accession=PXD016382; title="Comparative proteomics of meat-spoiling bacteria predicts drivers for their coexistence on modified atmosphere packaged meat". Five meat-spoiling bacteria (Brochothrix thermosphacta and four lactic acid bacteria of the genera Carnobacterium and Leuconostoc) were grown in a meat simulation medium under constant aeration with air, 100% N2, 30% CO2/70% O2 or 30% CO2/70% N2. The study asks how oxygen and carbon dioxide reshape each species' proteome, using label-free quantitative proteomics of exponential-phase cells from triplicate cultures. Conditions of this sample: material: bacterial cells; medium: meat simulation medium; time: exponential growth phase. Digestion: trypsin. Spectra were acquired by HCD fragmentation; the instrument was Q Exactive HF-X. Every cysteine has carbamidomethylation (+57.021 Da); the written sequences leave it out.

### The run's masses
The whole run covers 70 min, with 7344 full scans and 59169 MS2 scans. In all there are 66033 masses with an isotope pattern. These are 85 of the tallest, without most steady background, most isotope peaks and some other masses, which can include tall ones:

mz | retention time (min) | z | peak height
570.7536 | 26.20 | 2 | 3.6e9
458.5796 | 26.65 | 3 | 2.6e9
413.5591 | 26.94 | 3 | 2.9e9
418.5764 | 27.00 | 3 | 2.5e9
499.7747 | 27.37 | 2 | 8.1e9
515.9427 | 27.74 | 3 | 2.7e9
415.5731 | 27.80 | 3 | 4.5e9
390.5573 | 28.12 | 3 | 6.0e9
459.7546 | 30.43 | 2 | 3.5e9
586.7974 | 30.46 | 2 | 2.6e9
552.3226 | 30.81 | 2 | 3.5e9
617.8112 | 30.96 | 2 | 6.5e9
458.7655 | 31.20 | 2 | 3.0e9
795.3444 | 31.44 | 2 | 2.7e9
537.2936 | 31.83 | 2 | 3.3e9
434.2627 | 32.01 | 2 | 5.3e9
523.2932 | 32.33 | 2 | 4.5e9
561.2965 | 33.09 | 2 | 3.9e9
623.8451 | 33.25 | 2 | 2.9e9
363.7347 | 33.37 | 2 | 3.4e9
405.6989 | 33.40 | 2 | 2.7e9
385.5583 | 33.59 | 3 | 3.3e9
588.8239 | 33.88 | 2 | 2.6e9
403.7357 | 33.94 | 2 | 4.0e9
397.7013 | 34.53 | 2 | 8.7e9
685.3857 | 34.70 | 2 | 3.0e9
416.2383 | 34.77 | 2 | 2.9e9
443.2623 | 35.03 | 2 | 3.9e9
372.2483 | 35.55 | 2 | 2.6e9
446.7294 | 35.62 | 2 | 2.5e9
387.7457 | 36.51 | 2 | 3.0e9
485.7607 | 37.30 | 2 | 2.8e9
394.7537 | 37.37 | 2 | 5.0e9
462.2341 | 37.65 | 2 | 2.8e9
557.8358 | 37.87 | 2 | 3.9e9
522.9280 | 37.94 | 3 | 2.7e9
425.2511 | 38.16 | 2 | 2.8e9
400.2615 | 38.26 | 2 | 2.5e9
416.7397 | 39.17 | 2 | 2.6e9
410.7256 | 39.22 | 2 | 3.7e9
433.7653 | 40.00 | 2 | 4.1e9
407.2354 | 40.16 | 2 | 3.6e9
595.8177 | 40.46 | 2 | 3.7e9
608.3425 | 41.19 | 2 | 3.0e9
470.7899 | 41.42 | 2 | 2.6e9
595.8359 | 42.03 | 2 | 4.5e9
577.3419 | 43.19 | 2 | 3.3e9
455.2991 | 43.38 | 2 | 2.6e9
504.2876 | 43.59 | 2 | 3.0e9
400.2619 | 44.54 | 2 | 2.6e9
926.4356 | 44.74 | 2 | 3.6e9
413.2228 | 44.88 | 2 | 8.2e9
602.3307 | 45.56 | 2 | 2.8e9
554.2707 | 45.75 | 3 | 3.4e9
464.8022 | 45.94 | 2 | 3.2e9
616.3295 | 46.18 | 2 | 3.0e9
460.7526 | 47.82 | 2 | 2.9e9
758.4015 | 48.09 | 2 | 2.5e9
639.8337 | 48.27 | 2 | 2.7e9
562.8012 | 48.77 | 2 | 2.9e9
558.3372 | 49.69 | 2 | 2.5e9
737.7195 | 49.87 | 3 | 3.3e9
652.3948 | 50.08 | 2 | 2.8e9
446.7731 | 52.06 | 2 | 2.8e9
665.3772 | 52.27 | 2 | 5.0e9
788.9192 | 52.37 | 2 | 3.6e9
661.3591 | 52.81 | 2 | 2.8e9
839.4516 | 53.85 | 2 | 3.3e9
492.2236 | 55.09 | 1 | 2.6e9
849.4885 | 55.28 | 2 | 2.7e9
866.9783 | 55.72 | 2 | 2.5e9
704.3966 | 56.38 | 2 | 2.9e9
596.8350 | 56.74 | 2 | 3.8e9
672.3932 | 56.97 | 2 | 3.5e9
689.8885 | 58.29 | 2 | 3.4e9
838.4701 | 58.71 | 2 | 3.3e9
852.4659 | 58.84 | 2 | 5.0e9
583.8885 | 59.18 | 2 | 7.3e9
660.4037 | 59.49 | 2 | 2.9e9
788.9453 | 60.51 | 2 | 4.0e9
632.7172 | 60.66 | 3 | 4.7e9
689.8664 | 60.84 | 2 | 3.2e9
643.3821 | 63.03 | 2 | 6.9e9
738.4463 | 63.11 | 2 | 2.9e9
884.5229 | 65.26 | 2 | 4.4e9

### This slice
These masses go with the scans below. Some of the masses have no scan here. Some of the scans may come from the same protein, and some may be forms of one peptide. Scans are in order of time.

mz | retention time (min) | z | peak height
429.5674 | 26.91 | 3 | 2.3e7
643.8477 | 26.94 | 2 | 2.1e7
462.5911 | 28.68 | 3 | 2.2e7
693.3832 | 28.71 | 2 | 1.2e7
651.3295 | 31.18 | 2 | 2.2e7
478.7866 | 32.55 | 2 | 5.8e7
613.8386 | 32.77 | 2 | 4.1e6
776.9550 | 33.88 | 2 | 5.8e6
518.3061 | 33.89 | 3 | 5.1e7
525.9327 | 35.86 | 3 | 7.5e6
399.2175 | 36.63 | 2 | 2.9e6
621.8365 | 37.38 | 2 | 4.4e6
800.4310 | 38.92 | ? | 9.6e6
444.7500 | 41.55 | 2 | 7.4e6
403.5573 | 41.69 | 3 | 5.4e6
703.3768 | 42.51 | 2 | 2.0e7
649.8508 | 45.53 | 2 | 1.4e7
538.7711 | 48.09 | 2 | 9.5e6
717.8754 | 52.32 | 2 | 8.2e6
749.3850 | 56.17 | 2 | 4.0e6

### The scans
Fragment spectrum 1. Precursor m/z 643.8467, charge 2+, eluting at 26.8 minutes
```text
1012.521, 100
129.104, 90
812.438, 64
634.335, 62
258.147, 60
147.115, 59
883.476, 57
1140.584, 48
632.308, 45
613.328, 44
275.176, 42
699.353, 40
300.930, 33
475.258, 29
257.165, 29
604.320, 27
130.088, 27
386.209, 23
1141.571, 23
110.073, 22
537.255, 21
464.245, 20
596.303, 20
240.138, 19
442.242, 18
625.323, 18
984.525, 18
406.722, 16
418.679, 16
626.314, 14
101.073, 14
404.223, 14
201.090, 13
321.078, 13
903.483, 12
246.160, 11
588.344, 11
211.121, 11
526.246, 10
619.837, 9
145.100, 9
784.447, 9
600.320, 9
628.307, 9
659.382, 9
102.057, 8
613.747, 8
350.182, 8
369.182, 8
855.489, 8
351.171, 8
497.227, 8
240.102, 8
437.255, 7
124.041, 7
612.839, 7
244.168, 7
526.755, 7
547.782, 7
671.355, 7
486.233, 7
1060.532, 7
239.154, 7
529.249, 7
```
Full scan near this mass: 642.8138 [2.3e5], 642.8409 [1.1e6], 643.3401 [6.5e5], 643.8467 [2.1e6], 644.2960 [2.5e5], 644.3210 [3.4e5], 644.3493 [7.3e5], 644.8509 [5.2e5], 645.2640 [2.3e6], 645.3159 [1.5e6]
Peak labels: b10 = 1012.521, y1-H2O = 129.104, b8 = 812.438, y2-NH3 = 258.147, y1 = 147.115, b9 = 883.476, b11 = 1140.584, y2 = 275.176, b7 = 699.353, y4 = 475.258, y2-H2O = 257.165, y1-NH3 = 130.088, y3-H2O = 386.209, b9(2+) = 442.242, a10 = 984.525, b8(2+) = 406.722, imm Q = 101.073, y3 = 404.223, internal-EA = 201.090, y5 = 588.344, b2-NH3 = 211.121, a8 = 784.447, y6 = 659.382, imm E = 102.057, b7(2+) = 350.182, a7 = 671.355, b4 = 486.233
Possible peptides:
  AREEAAALAEQK (0.99)
Protein: MapZ extracellular domain-containing protein (BTBSAS_10020, A0A2X0QWI5)

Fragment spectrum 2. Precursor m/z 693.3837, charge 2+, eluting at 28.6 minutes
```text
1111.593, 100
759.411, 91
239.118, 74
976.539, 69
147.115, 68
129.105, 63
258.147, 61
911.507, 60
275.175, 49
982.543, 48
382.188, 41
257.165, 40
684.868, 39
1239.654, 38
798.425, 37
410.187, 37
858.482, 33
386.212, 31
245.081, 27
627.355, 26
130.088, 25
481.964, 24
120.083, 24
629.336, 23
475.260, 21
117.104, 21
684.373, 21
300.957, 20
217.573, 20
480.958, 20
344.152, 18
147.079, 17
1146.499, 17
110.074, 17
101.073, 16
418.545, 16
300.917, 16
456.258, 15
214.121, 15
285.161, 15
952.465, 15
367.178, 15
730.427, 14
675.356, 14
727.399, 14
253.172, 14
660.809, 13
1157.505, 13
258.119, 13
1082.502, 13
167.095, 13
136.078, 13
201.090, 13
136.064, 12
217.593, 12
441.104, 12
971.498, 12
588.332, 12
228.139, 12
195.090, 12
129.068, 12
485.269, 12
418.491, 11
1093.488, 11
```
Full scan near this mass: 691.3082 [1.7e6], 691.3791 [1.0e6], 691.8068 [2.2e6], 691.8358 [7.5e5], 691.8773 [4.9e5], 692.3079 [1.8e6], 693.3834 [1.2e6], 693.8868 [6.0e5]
Peak labels: b10 = 1111.593, y1 = 147.115, y1-H2O = 129.105, y2-NH3 = 258.147, b8 = 911.507, y2 = 275.175, b9 = 982.543, y2-H2O = 257.165, precursor-NH3(2+) = 684.868, b11 = 1239.654, b7 = 798.425, y3-H2O = 386.212, y1-NH3 = 130.088, y4 = 475.260, precursor-H2O(2+) = 684.373, imm Q = 101.073, b8(2+) = 456.258, y7 = 730.427, b2-NH3 = 253.172
Possible peptides:
  LREQEAALAEQK (0.90)
Protein: MapZ extracellular domain-containing protein (BTBSAS_10020, A0A2X0QWI5)

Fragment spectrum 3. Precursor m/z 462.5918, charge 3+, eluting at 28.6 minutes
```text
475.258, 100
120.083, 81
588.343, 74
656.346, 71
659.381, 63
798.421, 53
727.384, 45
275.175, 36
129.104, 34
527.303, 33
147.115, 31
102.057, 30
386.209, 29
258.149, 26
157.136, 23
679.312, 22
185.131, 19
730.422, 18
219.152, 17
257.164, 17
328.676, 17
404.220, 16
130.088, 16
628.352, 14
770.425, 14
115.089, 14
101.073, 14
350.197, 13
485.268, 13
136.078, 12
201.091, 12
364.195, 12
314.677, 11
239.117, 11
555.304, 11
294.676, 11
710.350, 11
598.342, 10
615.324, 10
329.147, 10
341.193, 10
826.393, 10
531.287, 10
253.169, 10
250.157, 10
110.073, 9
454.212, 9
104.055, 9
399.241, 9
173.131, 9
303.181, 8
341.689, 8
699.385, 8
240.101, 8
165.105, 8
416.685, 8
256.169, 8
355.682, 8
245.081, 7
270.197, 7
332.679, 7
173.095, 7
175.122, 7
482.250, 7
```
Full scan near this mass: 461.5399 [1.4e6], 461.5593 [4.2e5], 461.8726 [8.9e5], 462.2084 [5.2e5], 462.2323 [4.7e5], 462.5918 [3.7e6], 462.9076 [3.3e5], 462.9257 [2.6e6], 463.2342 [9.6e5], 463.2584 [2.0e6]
Same neutral mass as scan 2, at another charge and at about the same time. The peaks in common include scan 2's b7, y1, y2, y4 and y7.
Peak labels: y4 = 475.258, y5 = 588.343, b5 = 656.346, y6 = 659.381, b7 = 798.421, b6 = 727.384, y2 = 275.175, y1-H2O = 129.104, b4 = 527.303, y1 = 147.115, imm E = 102.057, y3-H2O = 386.209, y2-NH3 = 258.149, internal-AL-CO = 157.136, internal-AL = 185.131, y7 = 730.422, y2-H2O = 257.164, b5(2+) = 328.676, y3 = 404.220, y1-NH3 = 130.088, a5 = 628.352, a7 = 770.425, imm Q = 101.073, internal-EA = 201.091, b6(2+) = 364.195, y5(2+) = 294.676, b6-NH3 = 710.350, internal-QEA = 329.147, b2-NH3 = 253.169, b3 = 399.241, a6 = 699.385, internal-AAL = 256.169, b6-NH3(2+) = 355.682, b2 = 270.197, internal-EA-CO = 173.095
Possible peptides:
  LREQEAALAEQK (0.99)
Protein: MapZ extracellular domain-containing protein (BTBSAS_10020, A0A2X0QWI5)

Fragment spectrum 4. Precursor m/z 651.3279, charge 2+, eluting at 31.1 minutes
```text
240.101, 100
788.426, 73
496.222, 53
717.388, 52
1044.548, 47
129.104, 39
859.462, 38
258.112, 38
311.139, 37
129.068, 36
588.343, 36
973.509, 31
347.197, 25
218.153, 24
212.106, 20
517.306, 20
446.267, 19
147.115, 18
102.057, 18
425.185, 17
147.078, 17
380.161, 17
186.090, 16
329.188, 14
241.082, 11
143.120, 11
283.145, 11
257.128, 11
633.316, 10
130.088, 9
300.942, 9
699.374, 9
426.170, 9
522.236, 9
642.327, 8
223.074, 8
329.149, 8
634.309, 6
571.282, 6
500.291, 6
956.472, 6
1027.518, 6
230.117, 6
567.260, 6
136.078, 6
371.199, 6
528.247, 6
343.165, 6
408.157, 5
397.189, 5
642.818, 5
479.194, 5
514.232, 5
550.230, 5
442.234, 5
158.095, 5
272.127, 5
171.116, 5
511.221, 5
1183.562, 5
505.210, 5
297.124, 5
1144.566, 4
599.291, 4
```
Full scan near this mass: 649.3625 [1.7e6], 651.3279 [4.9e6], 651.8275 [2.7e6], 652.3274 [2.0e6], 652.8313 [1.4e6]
Peak labels: b2-H2O = 240.101, y8 = 788.426, b5-H2O = 496.222, y7 = 717.388, y11 = 1044.548, y1-H2O = 129.104, y9 = 859.462, b2 = 258.112, b3-H2O = 311.139, y6 = 588.343, y10 = 973.509, y3 = 347.197, y2 = 218.153, y5 = 517.306, y4 = 446.267, y1 = 147.115, a1 = 102.057, b4-H2O = 425.185, internal-AN = 186.090, y3-H2O = 329.188, b2-NH3 = 241.082, internal-AV-CO = 143.120, internal-ANA = 257.128, y1-NH3 = 130.088, y7-H2O = 699.374, b4-NH3 = 426.170, precursor-H2O(2+) = 642.327, b3 = 329.149, y11-NH3 = 1027.518, a2 = 230.117, b6-H2O = 567.260, internal-EAAV = 371.199, internal-AAEA = 343.165, precursor-NH3(2+) = 642.818, b5 = 514.232, internal-AN-CO = 158.095, internal-AAE = 272.127, internal-AV = 171.116
Possible peptides:
  EQANAAEAAVEAK (0.99)
Protein: MapZ extracellular domain-containing protein (BTBSAS_10020, A0A2X0QWI5)

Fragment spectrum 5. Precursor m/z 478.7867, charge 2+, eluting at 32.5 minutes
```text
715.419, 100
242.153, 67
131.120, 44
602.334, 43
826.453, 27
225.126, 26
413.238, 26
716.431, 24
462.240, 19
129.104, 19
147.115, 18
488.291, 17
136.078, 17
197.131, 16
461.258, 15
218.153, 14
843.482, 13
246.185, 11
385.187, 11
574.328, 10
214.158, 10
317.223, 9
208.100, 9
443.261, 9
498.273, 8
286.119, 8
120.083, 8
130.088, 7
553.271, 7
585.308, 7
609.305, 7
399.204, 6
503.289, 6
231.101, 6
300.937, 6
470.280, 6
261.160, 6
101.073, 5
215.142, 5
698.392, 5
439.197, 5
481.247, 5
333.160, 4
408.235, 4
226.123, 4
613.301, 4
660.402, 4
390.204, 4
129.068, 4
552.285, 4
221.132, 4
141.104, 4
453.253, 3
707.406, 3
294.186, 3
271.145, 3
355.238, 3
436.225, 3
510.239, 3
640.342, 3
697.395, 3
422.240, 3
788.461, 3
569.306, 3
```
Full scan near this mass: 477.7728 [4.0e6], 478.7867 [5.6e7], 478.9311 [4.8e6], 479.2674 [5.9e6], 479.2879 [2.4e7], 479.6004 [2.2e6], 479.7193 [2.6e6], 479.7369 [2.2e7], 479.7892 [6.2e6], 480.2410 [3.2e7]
Peak labels: y7 = 715.419, b2 = 242.153, y6 = 602.334, y8-NH3 = 826.453, b2-NH3 = 225.126, y1-H2O = 129.104, y1 = 147.115, y5 = 488.291, y2 = 218.153, y8 = 843.482, internal-NGNV = 385.187, a2 = 214.158, y3 = 317.223, internal-NGN = 286.119, y1-NH3 = 130.088, y6-NH3 = 585.308, internal-INGN = 399.204, imm Q = 101.073, y7-NH3 = 698.392, internal-GNV = 271.145, b3 = 355.238, y8(2+) = 422.240
Possible peptides:
  IQINGNVAK (0.99)
Protein: RQC P-site tRNA stabilizing factor (hslR, A0A1D2L6X0)

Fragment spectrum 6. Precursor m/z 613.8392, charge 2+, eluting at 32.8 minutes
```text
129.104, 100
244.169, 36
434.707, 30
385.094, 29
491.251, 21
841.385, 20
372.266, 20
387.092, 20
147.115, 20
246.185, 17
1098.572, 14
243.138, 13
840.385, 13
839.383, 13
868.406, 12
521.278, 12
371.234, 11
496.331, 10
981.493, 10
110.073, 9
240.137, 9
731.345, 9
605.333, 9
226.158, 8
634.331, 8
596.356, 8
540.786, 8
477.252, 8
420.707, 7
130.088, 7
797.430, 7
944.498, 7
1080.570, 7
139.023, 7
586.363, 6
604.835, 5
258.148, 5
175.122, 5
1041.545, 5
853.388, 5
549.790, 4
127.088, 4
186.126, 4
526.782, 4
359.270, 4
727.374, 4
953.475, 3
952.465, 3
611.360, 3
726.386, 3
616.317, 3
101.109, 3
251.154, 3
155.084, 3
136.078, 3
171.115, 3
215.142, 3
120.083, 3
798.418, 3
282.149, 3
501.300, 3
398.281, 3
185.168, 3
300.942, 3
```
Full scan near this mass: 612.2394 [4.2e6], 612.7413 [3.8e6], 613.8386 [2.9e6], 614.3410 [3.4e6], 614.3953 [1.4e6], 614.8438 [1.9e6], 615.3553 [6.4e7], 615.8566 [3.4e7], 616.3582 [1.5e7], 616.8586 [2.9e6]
Peak labels: y1-H2O = 129.104, b8(2+) = 434.707, b9(2+) = 491.251, y1 = 147.115, y2 = 246.185, y10 = 1098.572, b8 = 868.406, y9(2+) = 521.278, y4 = 496.331, b9 = 981.493, imm H = 110.073, b7 = 731.345, b10(2+) = 540.786, y1-NH3 = 130.088, y7 = 797.430, y8 = 944.498, b10 = 1080.570, precursor-H2O(2+) = 604.835, y9 = 1041.545, y10(2+) = 549.790, b2 = 186.126, y3 = 359.270, y5 = 611.360, y6 = 726.386, b6 = 616.317, a1 = 101.109, imm F = 120.083
Possible peptides:
  KGPFADDHLVK (0.99)
Protein: Small ribosomal subunit protein uS19 (rpsS, A0A1D2LH67)

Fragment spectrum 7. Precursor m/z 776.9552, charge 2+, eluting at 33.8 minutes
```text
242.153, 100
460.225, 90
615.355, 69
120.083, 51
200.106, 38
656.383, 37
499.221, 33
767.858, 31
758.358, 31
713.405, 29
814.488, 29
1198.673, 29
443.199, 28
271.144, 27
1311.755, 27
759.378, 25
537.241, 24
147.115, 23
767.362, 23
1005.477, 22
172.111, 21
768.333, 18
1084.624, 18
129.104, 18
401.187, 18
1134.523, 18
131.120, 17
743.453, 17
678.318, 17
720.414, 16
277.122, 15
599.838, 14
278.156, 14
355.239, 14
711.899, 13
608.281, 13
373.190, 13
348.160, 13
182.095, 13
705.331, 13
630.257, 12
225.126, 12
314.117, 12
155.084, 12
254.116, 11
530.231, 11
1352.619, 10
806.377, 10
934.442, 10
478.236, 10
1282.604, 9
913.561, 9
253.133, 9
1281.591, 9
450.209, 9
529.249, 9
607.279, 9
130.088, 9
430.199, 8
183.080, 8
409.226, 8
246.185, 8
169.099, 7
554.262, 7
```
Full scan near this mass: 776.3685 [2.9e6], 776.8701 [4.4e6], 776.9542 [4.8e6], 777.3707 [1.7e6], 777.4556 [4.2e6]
Relative to scan 5, this peptide measures about 596.34 Da heavier. The peaks in common include that scan's b2, b3 and y1. Moved by the same mass: scan 5's y2 to 814.488 (y8 here), y3 to 913.561 (y9 here), y5 to 1084.624 (y11 here), y6 to 1198.673 (y12 here), y7 to 1311.755 (y13 here).
Peak labels: b2 = 242.153, y6 = 615.355, y13(2+) = 656.383, y8 = 814.488, y12 = 1198.673, internal-GNV = 271.144, y13 = 1311.755, y1 = 147.115, y11 = 1084.624, y1-H2O = 129.104, y7 = 743.453, y14(2+) = 720.414, y12(2+) = 599.838, b3 = 355.239, y14-NH3(2+) = 711.899, b2-NH3 = 225.126, y9 = 913.561, y1-NH3 = 130.088, y2 = 246.185
Possible peptides:
  IQINGNVAKPSANVK (0.99)
Protein: RQC P-site tRNA stabilizing factor (hslR, A0A1D2L6X0)

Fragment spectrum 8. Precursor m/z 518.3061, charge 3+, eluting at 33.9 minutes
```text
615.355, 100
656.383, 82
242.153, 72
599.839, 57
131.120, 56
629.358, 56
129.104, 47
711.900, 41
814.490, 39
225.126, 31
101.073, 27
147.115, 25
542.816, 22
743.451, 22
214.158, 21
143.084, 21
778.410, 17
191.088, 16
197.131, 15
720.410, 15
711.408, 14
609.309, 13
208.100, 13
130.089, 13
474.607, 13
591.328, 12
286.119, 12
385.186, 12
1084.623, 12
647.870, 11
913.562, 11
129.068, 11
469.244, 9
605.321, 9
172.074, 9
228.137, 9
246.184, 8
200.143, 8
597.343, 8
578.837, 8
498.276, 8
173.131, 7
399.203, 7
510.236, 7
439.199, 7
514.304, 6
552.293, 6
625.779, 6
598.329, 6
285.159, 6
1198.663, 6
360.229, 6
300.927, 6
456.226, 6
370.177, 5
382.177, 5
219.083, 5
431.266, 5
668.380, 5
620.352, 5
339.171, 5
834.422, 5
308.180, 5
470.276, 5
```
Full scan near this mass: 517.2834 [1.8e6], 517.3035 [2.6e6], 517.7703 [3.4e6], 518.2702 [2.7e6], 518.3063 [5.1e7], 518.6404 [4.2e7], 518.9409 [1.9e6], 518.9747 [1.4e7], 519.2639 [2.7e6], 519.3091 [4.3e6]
The same neutral mass as scan 7, in a different charge state and at about the same time. The peaks in common include scan 7's y7, y8, y9, y11, y12, y12(2+), y13(2+) and y14(2+).
Peak labels: y6 = 615.355, y13(2+) = 656.383, b2 = 242.153, y12(2+) = 599.839, y1-H2O = 129.104, y14-NH3(2+) = 711.900, y8 = 814.490, b2-NH3 = 225.126, imm Q = 101.073, y1 = 147.115, y11(2+) = 542.816, y7 = 743.451, a2 = 214.158, y14(2+) = 720.410, y14-H2O(2+) = 711.408, y1-NH3 = 130.089, y12-NH3(2+) = 591.328, internal-NGN = 286.119, internal-NGNV = 385.186, y11 = 1084.623, y13-NH3(2+) = 647.870, y9 = 913.562, internal-PSANV = 469.244, internal-NG = 172.074, internal-IN = 228.137, y2 = 246.184, internal-AK = 200.143, b12(2+) = 597.343, internal-INGN = 399.203, y10(2+) = 514.304, y6-NH3 = 598.329, internal-ING = 285.159, y12 = 1198.663, y3 = 360.229, internal-PSAN = 370.177, y4 = 431.266, y6(2+) = 308.180
Possible peptides:
  IQINGNVAKPSANVK (0.99)
Protein: RQC P-site tRNA stabilizing factor (hslR, A0A1D2L6X0)

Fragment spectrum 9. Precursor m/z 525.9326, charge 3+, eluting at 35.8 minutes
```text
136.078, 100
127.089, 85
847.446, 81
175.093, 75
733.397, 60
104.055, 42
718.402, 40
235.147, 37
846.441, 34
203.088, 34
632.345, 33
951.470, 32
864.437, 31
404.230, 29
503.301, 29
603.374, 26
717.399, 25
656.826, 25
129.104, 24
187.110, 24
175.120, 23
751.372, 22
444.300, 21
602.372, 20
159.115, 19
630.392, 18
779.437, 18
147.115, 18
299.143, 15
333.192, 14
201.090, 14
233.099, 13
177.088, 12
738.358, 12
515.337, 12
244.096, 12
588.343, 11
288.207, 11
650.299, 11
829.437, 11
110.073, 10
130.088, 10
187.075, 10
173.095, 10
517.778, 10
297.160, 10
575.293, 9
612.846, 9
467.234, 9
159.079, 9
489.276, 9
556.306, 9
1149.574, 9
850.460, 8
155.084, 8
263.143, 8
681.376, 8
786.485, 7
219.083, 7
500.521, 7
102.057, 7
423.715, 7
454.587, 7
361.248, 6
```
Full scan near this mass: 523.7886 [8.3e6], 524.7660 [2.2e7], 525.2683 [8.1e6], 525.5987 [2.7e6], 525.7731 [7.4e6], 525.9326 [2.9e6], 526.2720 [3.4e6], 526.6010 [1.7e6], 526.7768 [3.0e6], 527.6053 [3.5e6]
Peak labels: imm Y = 136.078, a2 = 235.147, y11(2+) = 656.826, y1-H2O = 129.104, y1 = 147.115, y12(2+) = 738.358, y1-NH3 = 130.088, y9(2+) = 517.778, y10(2+) = 575.293, y10 = 1149.574, b2 = 263.143, imm E = 102.057, y3 = 361.248
Possible peptides:
  VYYDDSVKEDTLK via the M+1 peak (0.95)
Protein: Ketol-acid reductoisomerase (NADP(+)) (ilvC, A0A1D2JR28)

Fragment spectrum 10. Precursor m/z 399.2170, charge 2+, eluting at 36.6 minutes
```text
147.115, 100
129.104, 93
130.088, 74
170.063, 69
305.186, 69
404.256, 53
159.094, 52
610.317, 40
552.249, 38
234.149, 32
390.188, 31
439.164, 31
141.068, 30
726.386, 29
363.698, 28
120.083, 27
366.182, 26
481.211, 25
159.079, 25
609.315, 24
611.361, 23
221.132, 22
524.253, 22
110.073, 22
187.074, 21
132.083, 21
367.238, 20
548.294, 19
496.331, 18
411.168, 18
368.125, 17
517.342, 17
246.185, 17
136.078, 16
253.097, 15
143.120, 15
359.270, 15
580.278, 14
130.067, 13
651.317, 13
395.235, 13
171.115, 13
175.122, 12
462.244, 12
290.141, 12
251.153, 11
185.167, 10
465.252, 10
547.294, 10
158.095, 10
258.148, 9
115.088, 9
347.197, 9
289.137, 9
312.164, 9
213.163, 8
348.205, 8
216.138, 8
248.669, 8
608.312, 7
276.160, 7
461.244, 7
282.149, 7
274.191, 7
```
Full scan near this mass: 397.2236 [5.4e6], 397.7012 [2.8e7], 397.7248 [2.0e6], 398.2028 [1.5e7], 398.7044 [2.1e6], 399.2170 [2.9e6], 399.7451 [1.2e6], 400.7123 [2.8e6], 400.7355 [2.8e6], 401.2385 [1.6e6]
Against scan 6, the neutral mass is about 429.24 Da lighter. Shared peaks include that scan's y1, y2, y3, y4, y5 and y6. Shifted by that mass: that scan's b6 to 187.074 (b2 here), b8 to 439.164 (b4 here), b9 to 552.249 (b5 here), b10 to 651.317 (b6 here).
Peak labels: y1 = 147.115, y1-H2O = 129.104, y1-NH3 = 130.088, b5 = 552.249, b4 = 439.164, y6 = 726.386, y6(2+) = 363.698, internal-DHL = 366.182, internal-DDHL = 481.211, a2 = 159.079, y5 = 611.361, a5 = 524.253, imm H = 110.073, b2 = 187.074, y4 = 496.331, a4 = 411.168, internal-DDH = 368.125, y2 = 246.185, y3 = 359.270, b6 = 651.317, internal-DHLV = 465.252, y4(2+) = 248.669
Possible peptides:
  ADDHLVK (0.99)
Protein: Small ribosomal subunit protein uS19 (rpsS, A0A1D2LH67)

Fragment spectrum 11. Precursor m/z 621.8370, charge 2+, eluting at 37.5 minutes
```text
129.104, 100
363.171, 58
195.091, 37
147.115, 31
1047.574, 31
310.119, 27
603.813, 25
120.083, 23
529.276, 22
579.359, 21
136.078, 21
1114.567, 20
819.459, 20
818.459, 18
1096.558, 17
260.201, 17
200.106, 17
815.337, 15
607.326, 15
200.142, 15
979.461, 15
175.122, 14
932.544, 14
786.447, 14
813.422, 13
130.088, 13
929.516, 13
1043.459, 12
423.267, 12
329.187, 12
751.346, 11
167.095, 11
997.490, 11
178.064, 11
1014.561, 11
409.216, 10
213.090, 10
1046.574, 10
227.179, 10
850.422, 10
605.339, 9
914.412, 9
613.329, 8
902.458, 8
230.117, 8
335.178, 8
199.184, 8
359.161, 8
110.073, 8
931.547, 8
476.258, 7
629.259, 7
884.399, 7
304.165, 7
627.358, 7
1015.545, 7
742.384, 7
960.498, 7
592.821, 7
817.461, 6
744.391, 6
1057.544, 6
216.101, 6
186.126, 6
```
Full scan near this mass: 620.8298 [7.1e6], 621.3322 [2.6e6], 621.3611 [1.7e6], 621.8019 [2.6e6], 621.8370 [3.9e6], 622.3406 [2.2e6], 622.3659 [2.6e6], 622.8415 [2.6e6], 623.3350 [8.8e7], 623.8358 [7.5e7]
Relative to scan 6, this peptide measures about 16.00 Da heavier. The peaks in common include scan 6's b2 and y1. Moved by the same mass: scan 6's b8 to 884.399, b9 to 997.490, b10 to 1096.558, y5 to 627.358, y6 to 742.384.
Peak labels: y1-H2O = 129.104, y1 = 147.115, imm F = 120.083, y9(2+) = 529.276, y10 = 1114.567, b10 = 1096.558, y7 = 813.422, y1-NH3 = 130.088, b9 = 997.490, precursor-NH3(2+) = 613.329, imm H = 110.073, b8 = 884.399, y5 = 627.358, y6 = 742.384, y8 = 960.498, y9 = 1057.544, b2 = 186.126
Possible peptides:
  KGPFADDH(+15.99)LVK (0.75)
  another sequence or form (0.25)
Protein: Small ribosomal subunit protein uS19 (rpsS, A0A1D2LH67), if the peptide is right

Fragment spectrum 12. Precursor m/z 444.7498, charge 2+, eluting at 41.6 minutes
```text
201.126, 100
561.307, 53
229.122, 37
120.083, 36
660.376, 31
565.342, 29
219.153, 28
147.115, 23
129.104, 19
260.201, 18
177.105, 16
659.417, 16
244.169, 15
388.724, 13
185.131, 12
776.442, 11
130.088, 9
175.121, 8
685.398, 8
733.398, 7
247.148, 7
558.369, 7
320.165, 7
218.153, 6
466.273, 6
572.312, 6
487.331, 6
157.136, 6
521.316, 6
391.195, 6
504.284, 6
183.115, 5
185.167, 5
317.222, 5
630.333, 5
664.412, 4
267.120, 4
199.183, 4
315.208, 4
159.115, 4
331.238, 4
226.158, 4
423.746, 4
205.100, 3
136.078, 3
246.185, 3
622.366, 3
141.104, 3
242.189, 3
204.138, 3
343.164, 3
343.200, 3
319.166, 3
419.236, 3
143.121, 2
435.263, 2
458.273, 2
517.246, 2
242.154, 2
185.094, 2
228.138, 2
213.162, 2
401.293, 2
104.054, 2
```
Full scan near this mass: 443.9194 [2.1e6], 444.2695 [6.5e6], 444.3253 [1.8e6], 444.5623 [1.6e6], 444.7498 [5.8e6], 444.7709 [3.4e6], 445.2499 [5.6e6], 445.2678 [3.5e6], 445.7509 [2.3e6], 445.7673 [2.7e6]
Peak labels: a2 = 201.126, y5 = 561.307, b2 = 229.122, y6 = 660.376, y1 = 175.121, y3 = 391.195, y4 = 504.284
Possible peptides:
  DLVGLSER (0.80)
  another sequence or form (0.20)
Protein: MapZ extracellular domain-containing protein (BTBSAS_10020, A0A2X0QWI5), if the peptide is right

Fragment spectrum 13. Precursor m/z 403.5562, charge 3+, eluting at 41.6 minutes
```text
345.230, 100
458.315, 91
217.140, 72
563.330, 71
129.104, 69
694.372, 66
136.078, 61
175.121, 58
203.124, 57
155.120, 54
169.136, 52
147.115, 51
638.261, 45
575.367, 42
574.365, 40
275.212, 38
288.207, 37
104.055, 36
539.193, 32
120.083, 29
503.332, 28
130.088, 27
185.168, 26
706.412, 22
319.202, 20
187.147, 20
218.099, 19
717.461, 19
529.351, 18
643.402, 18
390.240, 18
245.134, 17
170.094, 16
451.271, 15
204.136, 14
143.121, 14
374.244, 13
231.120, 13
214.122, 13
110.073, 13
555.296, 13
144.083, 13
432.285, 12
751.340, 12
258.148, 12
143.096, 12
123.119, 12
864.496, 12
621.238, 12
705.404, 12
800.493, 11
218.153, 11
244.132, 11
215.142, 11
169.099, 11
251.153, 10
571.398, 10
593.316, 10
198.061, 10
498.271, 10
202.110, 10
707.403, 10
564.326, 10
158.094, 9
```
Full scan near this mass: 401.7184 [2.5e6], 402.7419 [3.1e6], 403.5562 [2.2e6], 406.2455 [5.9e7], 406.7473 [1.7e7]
Peak labels: y3 = 345.230, y4 = 458.315, y1 = 175.121, b6 = 638.261, y2 = 288.207, b5 = 539.193, imm H = 110.073, b7 = 751.340, b6-NH3 = 621.238, y5 = 571.398, y1-NH3 = 158.094
Possible peptides:
  DNGHDVIIGIR (0.99)
Protein: Ketol-acid reductoisomerase (NADP(+)) (ilvC, A0A1D2JR28)

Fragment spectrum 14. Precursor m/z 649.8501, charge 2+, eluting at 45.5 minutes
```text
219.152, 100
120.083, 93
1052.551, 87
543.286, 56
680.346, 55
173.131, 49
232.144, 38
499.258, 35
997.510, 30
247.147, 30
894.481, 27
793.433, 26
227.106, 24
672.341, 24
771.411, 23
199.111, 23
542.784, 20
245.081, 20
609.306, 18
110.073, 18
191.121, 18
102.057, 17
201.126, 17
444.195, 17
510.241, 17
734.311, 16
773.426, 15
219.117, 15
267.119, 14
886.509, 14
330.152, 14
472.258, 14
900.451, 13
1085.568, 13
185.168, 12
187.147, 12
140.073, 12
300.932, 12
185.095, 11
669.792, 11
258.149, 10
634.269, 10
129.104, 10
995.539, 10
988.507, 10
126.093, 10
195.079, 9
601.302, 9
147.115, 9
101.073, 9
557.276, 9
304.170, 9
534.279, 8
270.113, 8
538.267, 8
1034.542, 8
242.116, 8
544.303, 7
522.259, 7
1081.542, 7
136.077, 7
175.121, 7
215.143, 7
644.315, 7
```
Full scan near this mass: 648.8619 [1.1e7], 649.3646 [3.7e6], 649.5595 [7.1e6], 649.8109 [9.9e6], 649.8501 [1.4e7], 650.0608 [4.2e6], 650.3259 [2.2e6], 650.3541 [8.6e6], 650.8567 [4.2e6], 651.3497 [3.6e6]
Peak labels: a2 = 219.152, imm F = 120.083, y10 = 1052.551, y6 = 680.346, y2 = 232.144, b2 = 247.147, y8 = 894.481, y7 = 793.433, y5 = 609.306, y4 = 510.241, internal-VGT = 258.149, b3 = 304.170, y10-H2O = 1034.542, imm Y = 136.077, y1 = 175.121
Possible peptides:
  FVGTTIAVYDGR (0.99)
Protein: Small ribosomal subunit protein uS19 (rpsS, A0A1D2LH67)

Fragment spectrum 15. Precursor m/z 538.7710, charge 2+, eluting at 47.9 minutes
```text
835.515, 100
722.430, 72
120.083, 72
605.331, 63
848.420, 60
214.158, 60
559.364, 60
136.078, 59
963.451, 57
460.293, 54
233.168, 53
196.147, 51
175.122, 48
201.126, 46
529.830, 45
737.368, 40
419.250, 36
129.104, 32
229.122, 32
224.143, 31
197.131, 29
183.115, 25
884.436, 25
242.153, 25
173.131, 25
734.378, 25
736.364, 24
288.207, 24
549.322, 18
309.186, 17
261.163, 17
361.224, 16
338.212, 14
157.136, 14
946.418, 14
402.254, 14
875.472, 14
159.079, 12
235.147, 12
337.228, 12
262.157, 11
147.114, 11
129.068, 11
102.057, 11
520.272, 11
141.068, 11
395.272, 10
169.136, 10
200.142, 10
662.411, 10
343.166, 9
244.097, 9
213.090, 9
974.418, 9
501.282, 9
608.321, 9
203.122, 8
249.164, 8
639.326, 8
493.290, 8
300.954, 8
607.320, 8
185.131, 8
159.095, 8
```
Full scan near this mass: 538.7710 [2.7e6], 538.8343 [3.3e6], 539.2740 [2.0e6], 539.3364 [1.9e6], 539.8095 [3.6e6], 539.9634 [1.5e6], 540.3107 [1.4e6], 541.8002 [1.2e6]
Peak labels: y4 = 605.331, y6 = 848.420, y7 = 963.451, y1 = 175.122, a2 = 201.126, y3 = 419.250, b2 = 229.122, y5 = 734.378, y2 = 288.207, y7-NH3 = 946.418, imm E = 102.057, b3 = 343.166, imm W = 159.095
Possible peptides:
  LDNEWMIR (0.99)
Protein: MapZ extracellular domain-containing protein (BTBSAS_10020, A0A2X0QWI5)
Likely interfering peptide: QILYVVVSR (2+, m/z 538.83): b2 = 242.153, y2 = 262.157, y3 = 361.224, y4 = 460.293, y5 = 559.364, y6 = 722.430, y7 = 835.515

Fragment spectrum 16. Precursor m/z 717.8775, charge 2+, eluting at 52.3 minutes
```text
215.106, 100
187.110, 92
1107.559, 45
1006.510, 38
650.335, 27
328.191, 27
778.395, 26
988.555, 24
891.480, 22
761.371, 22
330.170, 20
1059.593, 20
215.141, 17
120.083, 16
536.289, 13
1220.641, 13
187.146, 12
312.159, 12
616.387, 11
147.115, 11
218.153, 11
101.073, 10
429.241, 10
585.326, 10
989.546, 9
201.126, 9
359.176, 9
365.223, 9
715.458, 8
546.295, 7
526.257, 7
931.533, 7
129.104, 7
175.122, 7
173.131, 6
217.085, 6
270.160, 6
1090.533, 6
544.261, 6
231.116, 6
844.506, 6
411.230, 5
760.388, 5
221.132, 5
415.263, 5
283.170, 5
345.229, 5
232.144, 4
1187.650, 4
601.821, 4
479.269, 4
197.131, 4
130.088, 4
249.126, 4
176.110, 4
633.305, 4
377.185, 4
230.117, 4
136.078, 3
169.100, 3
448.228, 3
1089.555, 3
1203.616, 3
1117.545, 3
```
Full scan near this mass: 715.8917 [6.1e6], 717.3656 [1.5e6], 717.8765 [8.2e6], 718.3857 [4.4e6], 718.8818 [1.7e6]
Peak labels: b2 = 215.106, a2 = 187.110, y10 = 1107.559, y9 = 1006.510, y6 = 650.335, b3 = 328.191, y7 = 778.395, y8 = 891.480, y7-NH3 = 761.371, internal-LTD = 330.170, internal-LT = 215.141, imm F = 120.083, y5 = 536.289, y11 = 1220.641, internal-LT-CO = 187.146, internal-LTD-H2O = 312.159, y1 = 147.115, y2 = 218.153, imm Q = 101.073, b4 = 429.241, y2-NH3 = 201.126, y3 = 365.223, b5-H2O = 526.257, y1-H2O = 129.104, internal-TD = 217.085, y10-NH3 = 1090.533, b4-H2O = 411.230, y11-H2O(2+) = 601.821, y4 = 479.269, internal-LT-H2O = 197.131, y1-NH3 = 130.088, y6-NH3 = 633.305, y10-H2O = 1089.555, y11-NH3 = 1203.616
Possible peptides:
  DVLTDIQNGNFAK (0.99)
Protein: Ketol-acid reductoisomerase (NADP(+)) (ilvC, A0A1D2JR28)

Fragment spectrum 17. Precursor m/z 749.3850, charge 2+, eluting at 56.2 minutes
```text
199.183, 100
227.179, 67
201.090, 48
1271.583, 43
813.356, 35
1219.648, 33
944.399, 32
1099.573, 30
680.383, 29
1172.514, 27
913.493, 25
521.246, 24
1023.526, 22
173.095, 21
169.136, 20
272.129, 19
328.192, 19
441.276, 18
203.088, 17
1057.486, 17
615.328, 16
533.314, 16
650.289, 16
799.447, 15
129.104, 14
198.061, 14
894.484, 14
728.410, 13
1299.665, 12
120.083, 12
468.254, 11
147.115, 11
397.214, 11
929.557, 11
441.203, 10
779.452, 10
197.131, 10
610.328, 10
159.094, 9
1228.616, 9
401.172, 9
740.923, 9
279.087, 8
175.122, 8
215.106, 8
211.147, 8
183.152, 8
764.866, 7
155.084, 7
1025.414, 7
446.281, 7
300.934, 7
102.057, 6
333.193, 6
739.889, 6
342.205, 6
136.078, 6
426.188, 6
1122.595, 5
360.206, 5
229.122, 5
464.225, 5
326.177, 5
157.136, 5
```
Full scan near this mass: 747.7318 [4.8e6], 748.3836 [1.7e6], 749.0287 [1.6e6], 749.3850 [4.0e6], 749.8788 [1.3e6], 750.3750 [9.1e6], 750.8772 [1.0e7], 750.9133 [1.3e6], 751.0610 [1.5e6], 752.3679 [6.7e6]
Peak labels: a2 = 199.183, b2 = 227.179, y11 = 1271.583, y7 = 813.356, y8 = 944.399, y10 = 1172.514, y5 = 521.246, internal-IVD = 328.192, b4 = 441.276, y9 = 1057.486, y6 = 650.289, y1-H2O = 129.104, y1 = 147.115, imm E = 102.057, imm Y = 136.078, y4 = 464.225
Possible peptides:
  LIVDLMYEGGMEK (0.99)
Protein: Ketol-acid reductoisomerase (NADP(+)) (ilvC, A0A1D2JR28)
Likely interfering peptide: AEAEWNALFASYK (2+, m/z 750.38): b2 = 201.090, b3 = 272.129, y3 = 397.214, b4 = 401.172, y4 = 468.254, y6 = 728.410, y7 = 799.447, y8 = 913.493, y9 = 1099.573, y10 = 1228.616

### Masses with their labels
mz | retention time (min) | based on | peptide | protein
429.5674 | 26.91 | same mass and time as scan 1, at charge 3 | AREEAAALAEQK | MapZ extracellular domain-containing protein (A0A2X0QWI5)
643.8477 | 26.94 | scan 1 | AREEAAALAEQK | MapZ extracellular domain-containing protein (A0A2X0QWI5)
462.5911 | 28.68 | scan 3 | LREQEAALAEQK | MapZ extracellular domain-containing protein (A0A2X0QWI5)
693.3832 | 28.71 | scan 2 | LREQEAALAEQK | MapZ extracellular domain-containing protein (A0A2X0QWI5)
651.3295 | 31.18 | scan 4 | EQANAAEAAVEAK | MapZ extracellular domain-containing protein (A0A2X0QWI5)
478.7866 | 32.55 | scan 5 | IQINGNVAK | hslR
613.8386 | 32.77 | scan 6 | KGPFADDHLVK | rpsS
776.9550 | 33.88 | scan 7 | IQINGNVAKPSANVK | hslR
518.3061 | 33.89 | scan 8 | IQINGNVAKPSANVK | hslR
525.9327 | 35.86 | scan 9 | VYYDDSVKEDTLK via the M+1 peak | ilvC
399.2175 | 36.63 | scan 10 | ADDHLVK | rpsS
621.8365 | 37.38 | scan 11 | KGPFADDH(+15.99)LVK (uncertain) | rpsS, if the peptide is right
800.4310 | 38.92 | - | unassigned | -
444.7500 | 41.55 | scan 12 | DLVGLSER (uncertain) | MapZ extracellular domain-containing protein (A0A2X0QWI5), if the peptide is right
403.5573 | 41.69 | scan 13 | DNGHDVIIGIR | ilvC
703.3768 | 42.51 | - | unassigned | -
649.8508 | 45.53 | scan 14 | FVGTTIAVYDGR | rpsS
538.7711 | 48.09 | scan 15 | LDNEWMIR | MapZ extracellular domain-containing protein (A0A2X0QWI5)
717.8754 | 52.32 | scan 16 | DVLTDIQNGNFAK | ilvC
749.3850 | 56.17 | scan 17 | LIVDLMYEGGMEK | ilvC

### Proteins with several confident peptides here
- Scans 1, 2, 3, 4 and 15: 4 peptides of MapZ extracellular domain-containing protein (BTBSAS_10020, A0A2X0QWI5). These scans cover residues 174-181, 266-289 and 292-304 of its 380 residues. Scan 12 may belong here too.
- Scans 5, 7 and 8: 2 peptides of RQC P-site tRNA stabilizing factor (hslR, A0A1D2L6X0). These scans cover residues 32-46 of its 85 residues.
- Scans 6, 10 and 14: 3 peptides of Small ribosomal subunit protein uS19 (rpsS, A0A1D2LH67). These scans cover residues 7-17 and 44-55 of its 91 residues. Scan 11 may belong here too.
- Scans 9, 13, 16 and 17: 4 peptides of Ketol-acid reductoisomerase (NADP(+)) (ilvC, A0A1D2JR28). These scans cover residues 4-16, 38-48, 233-245 and 276-288 of its 331 residues.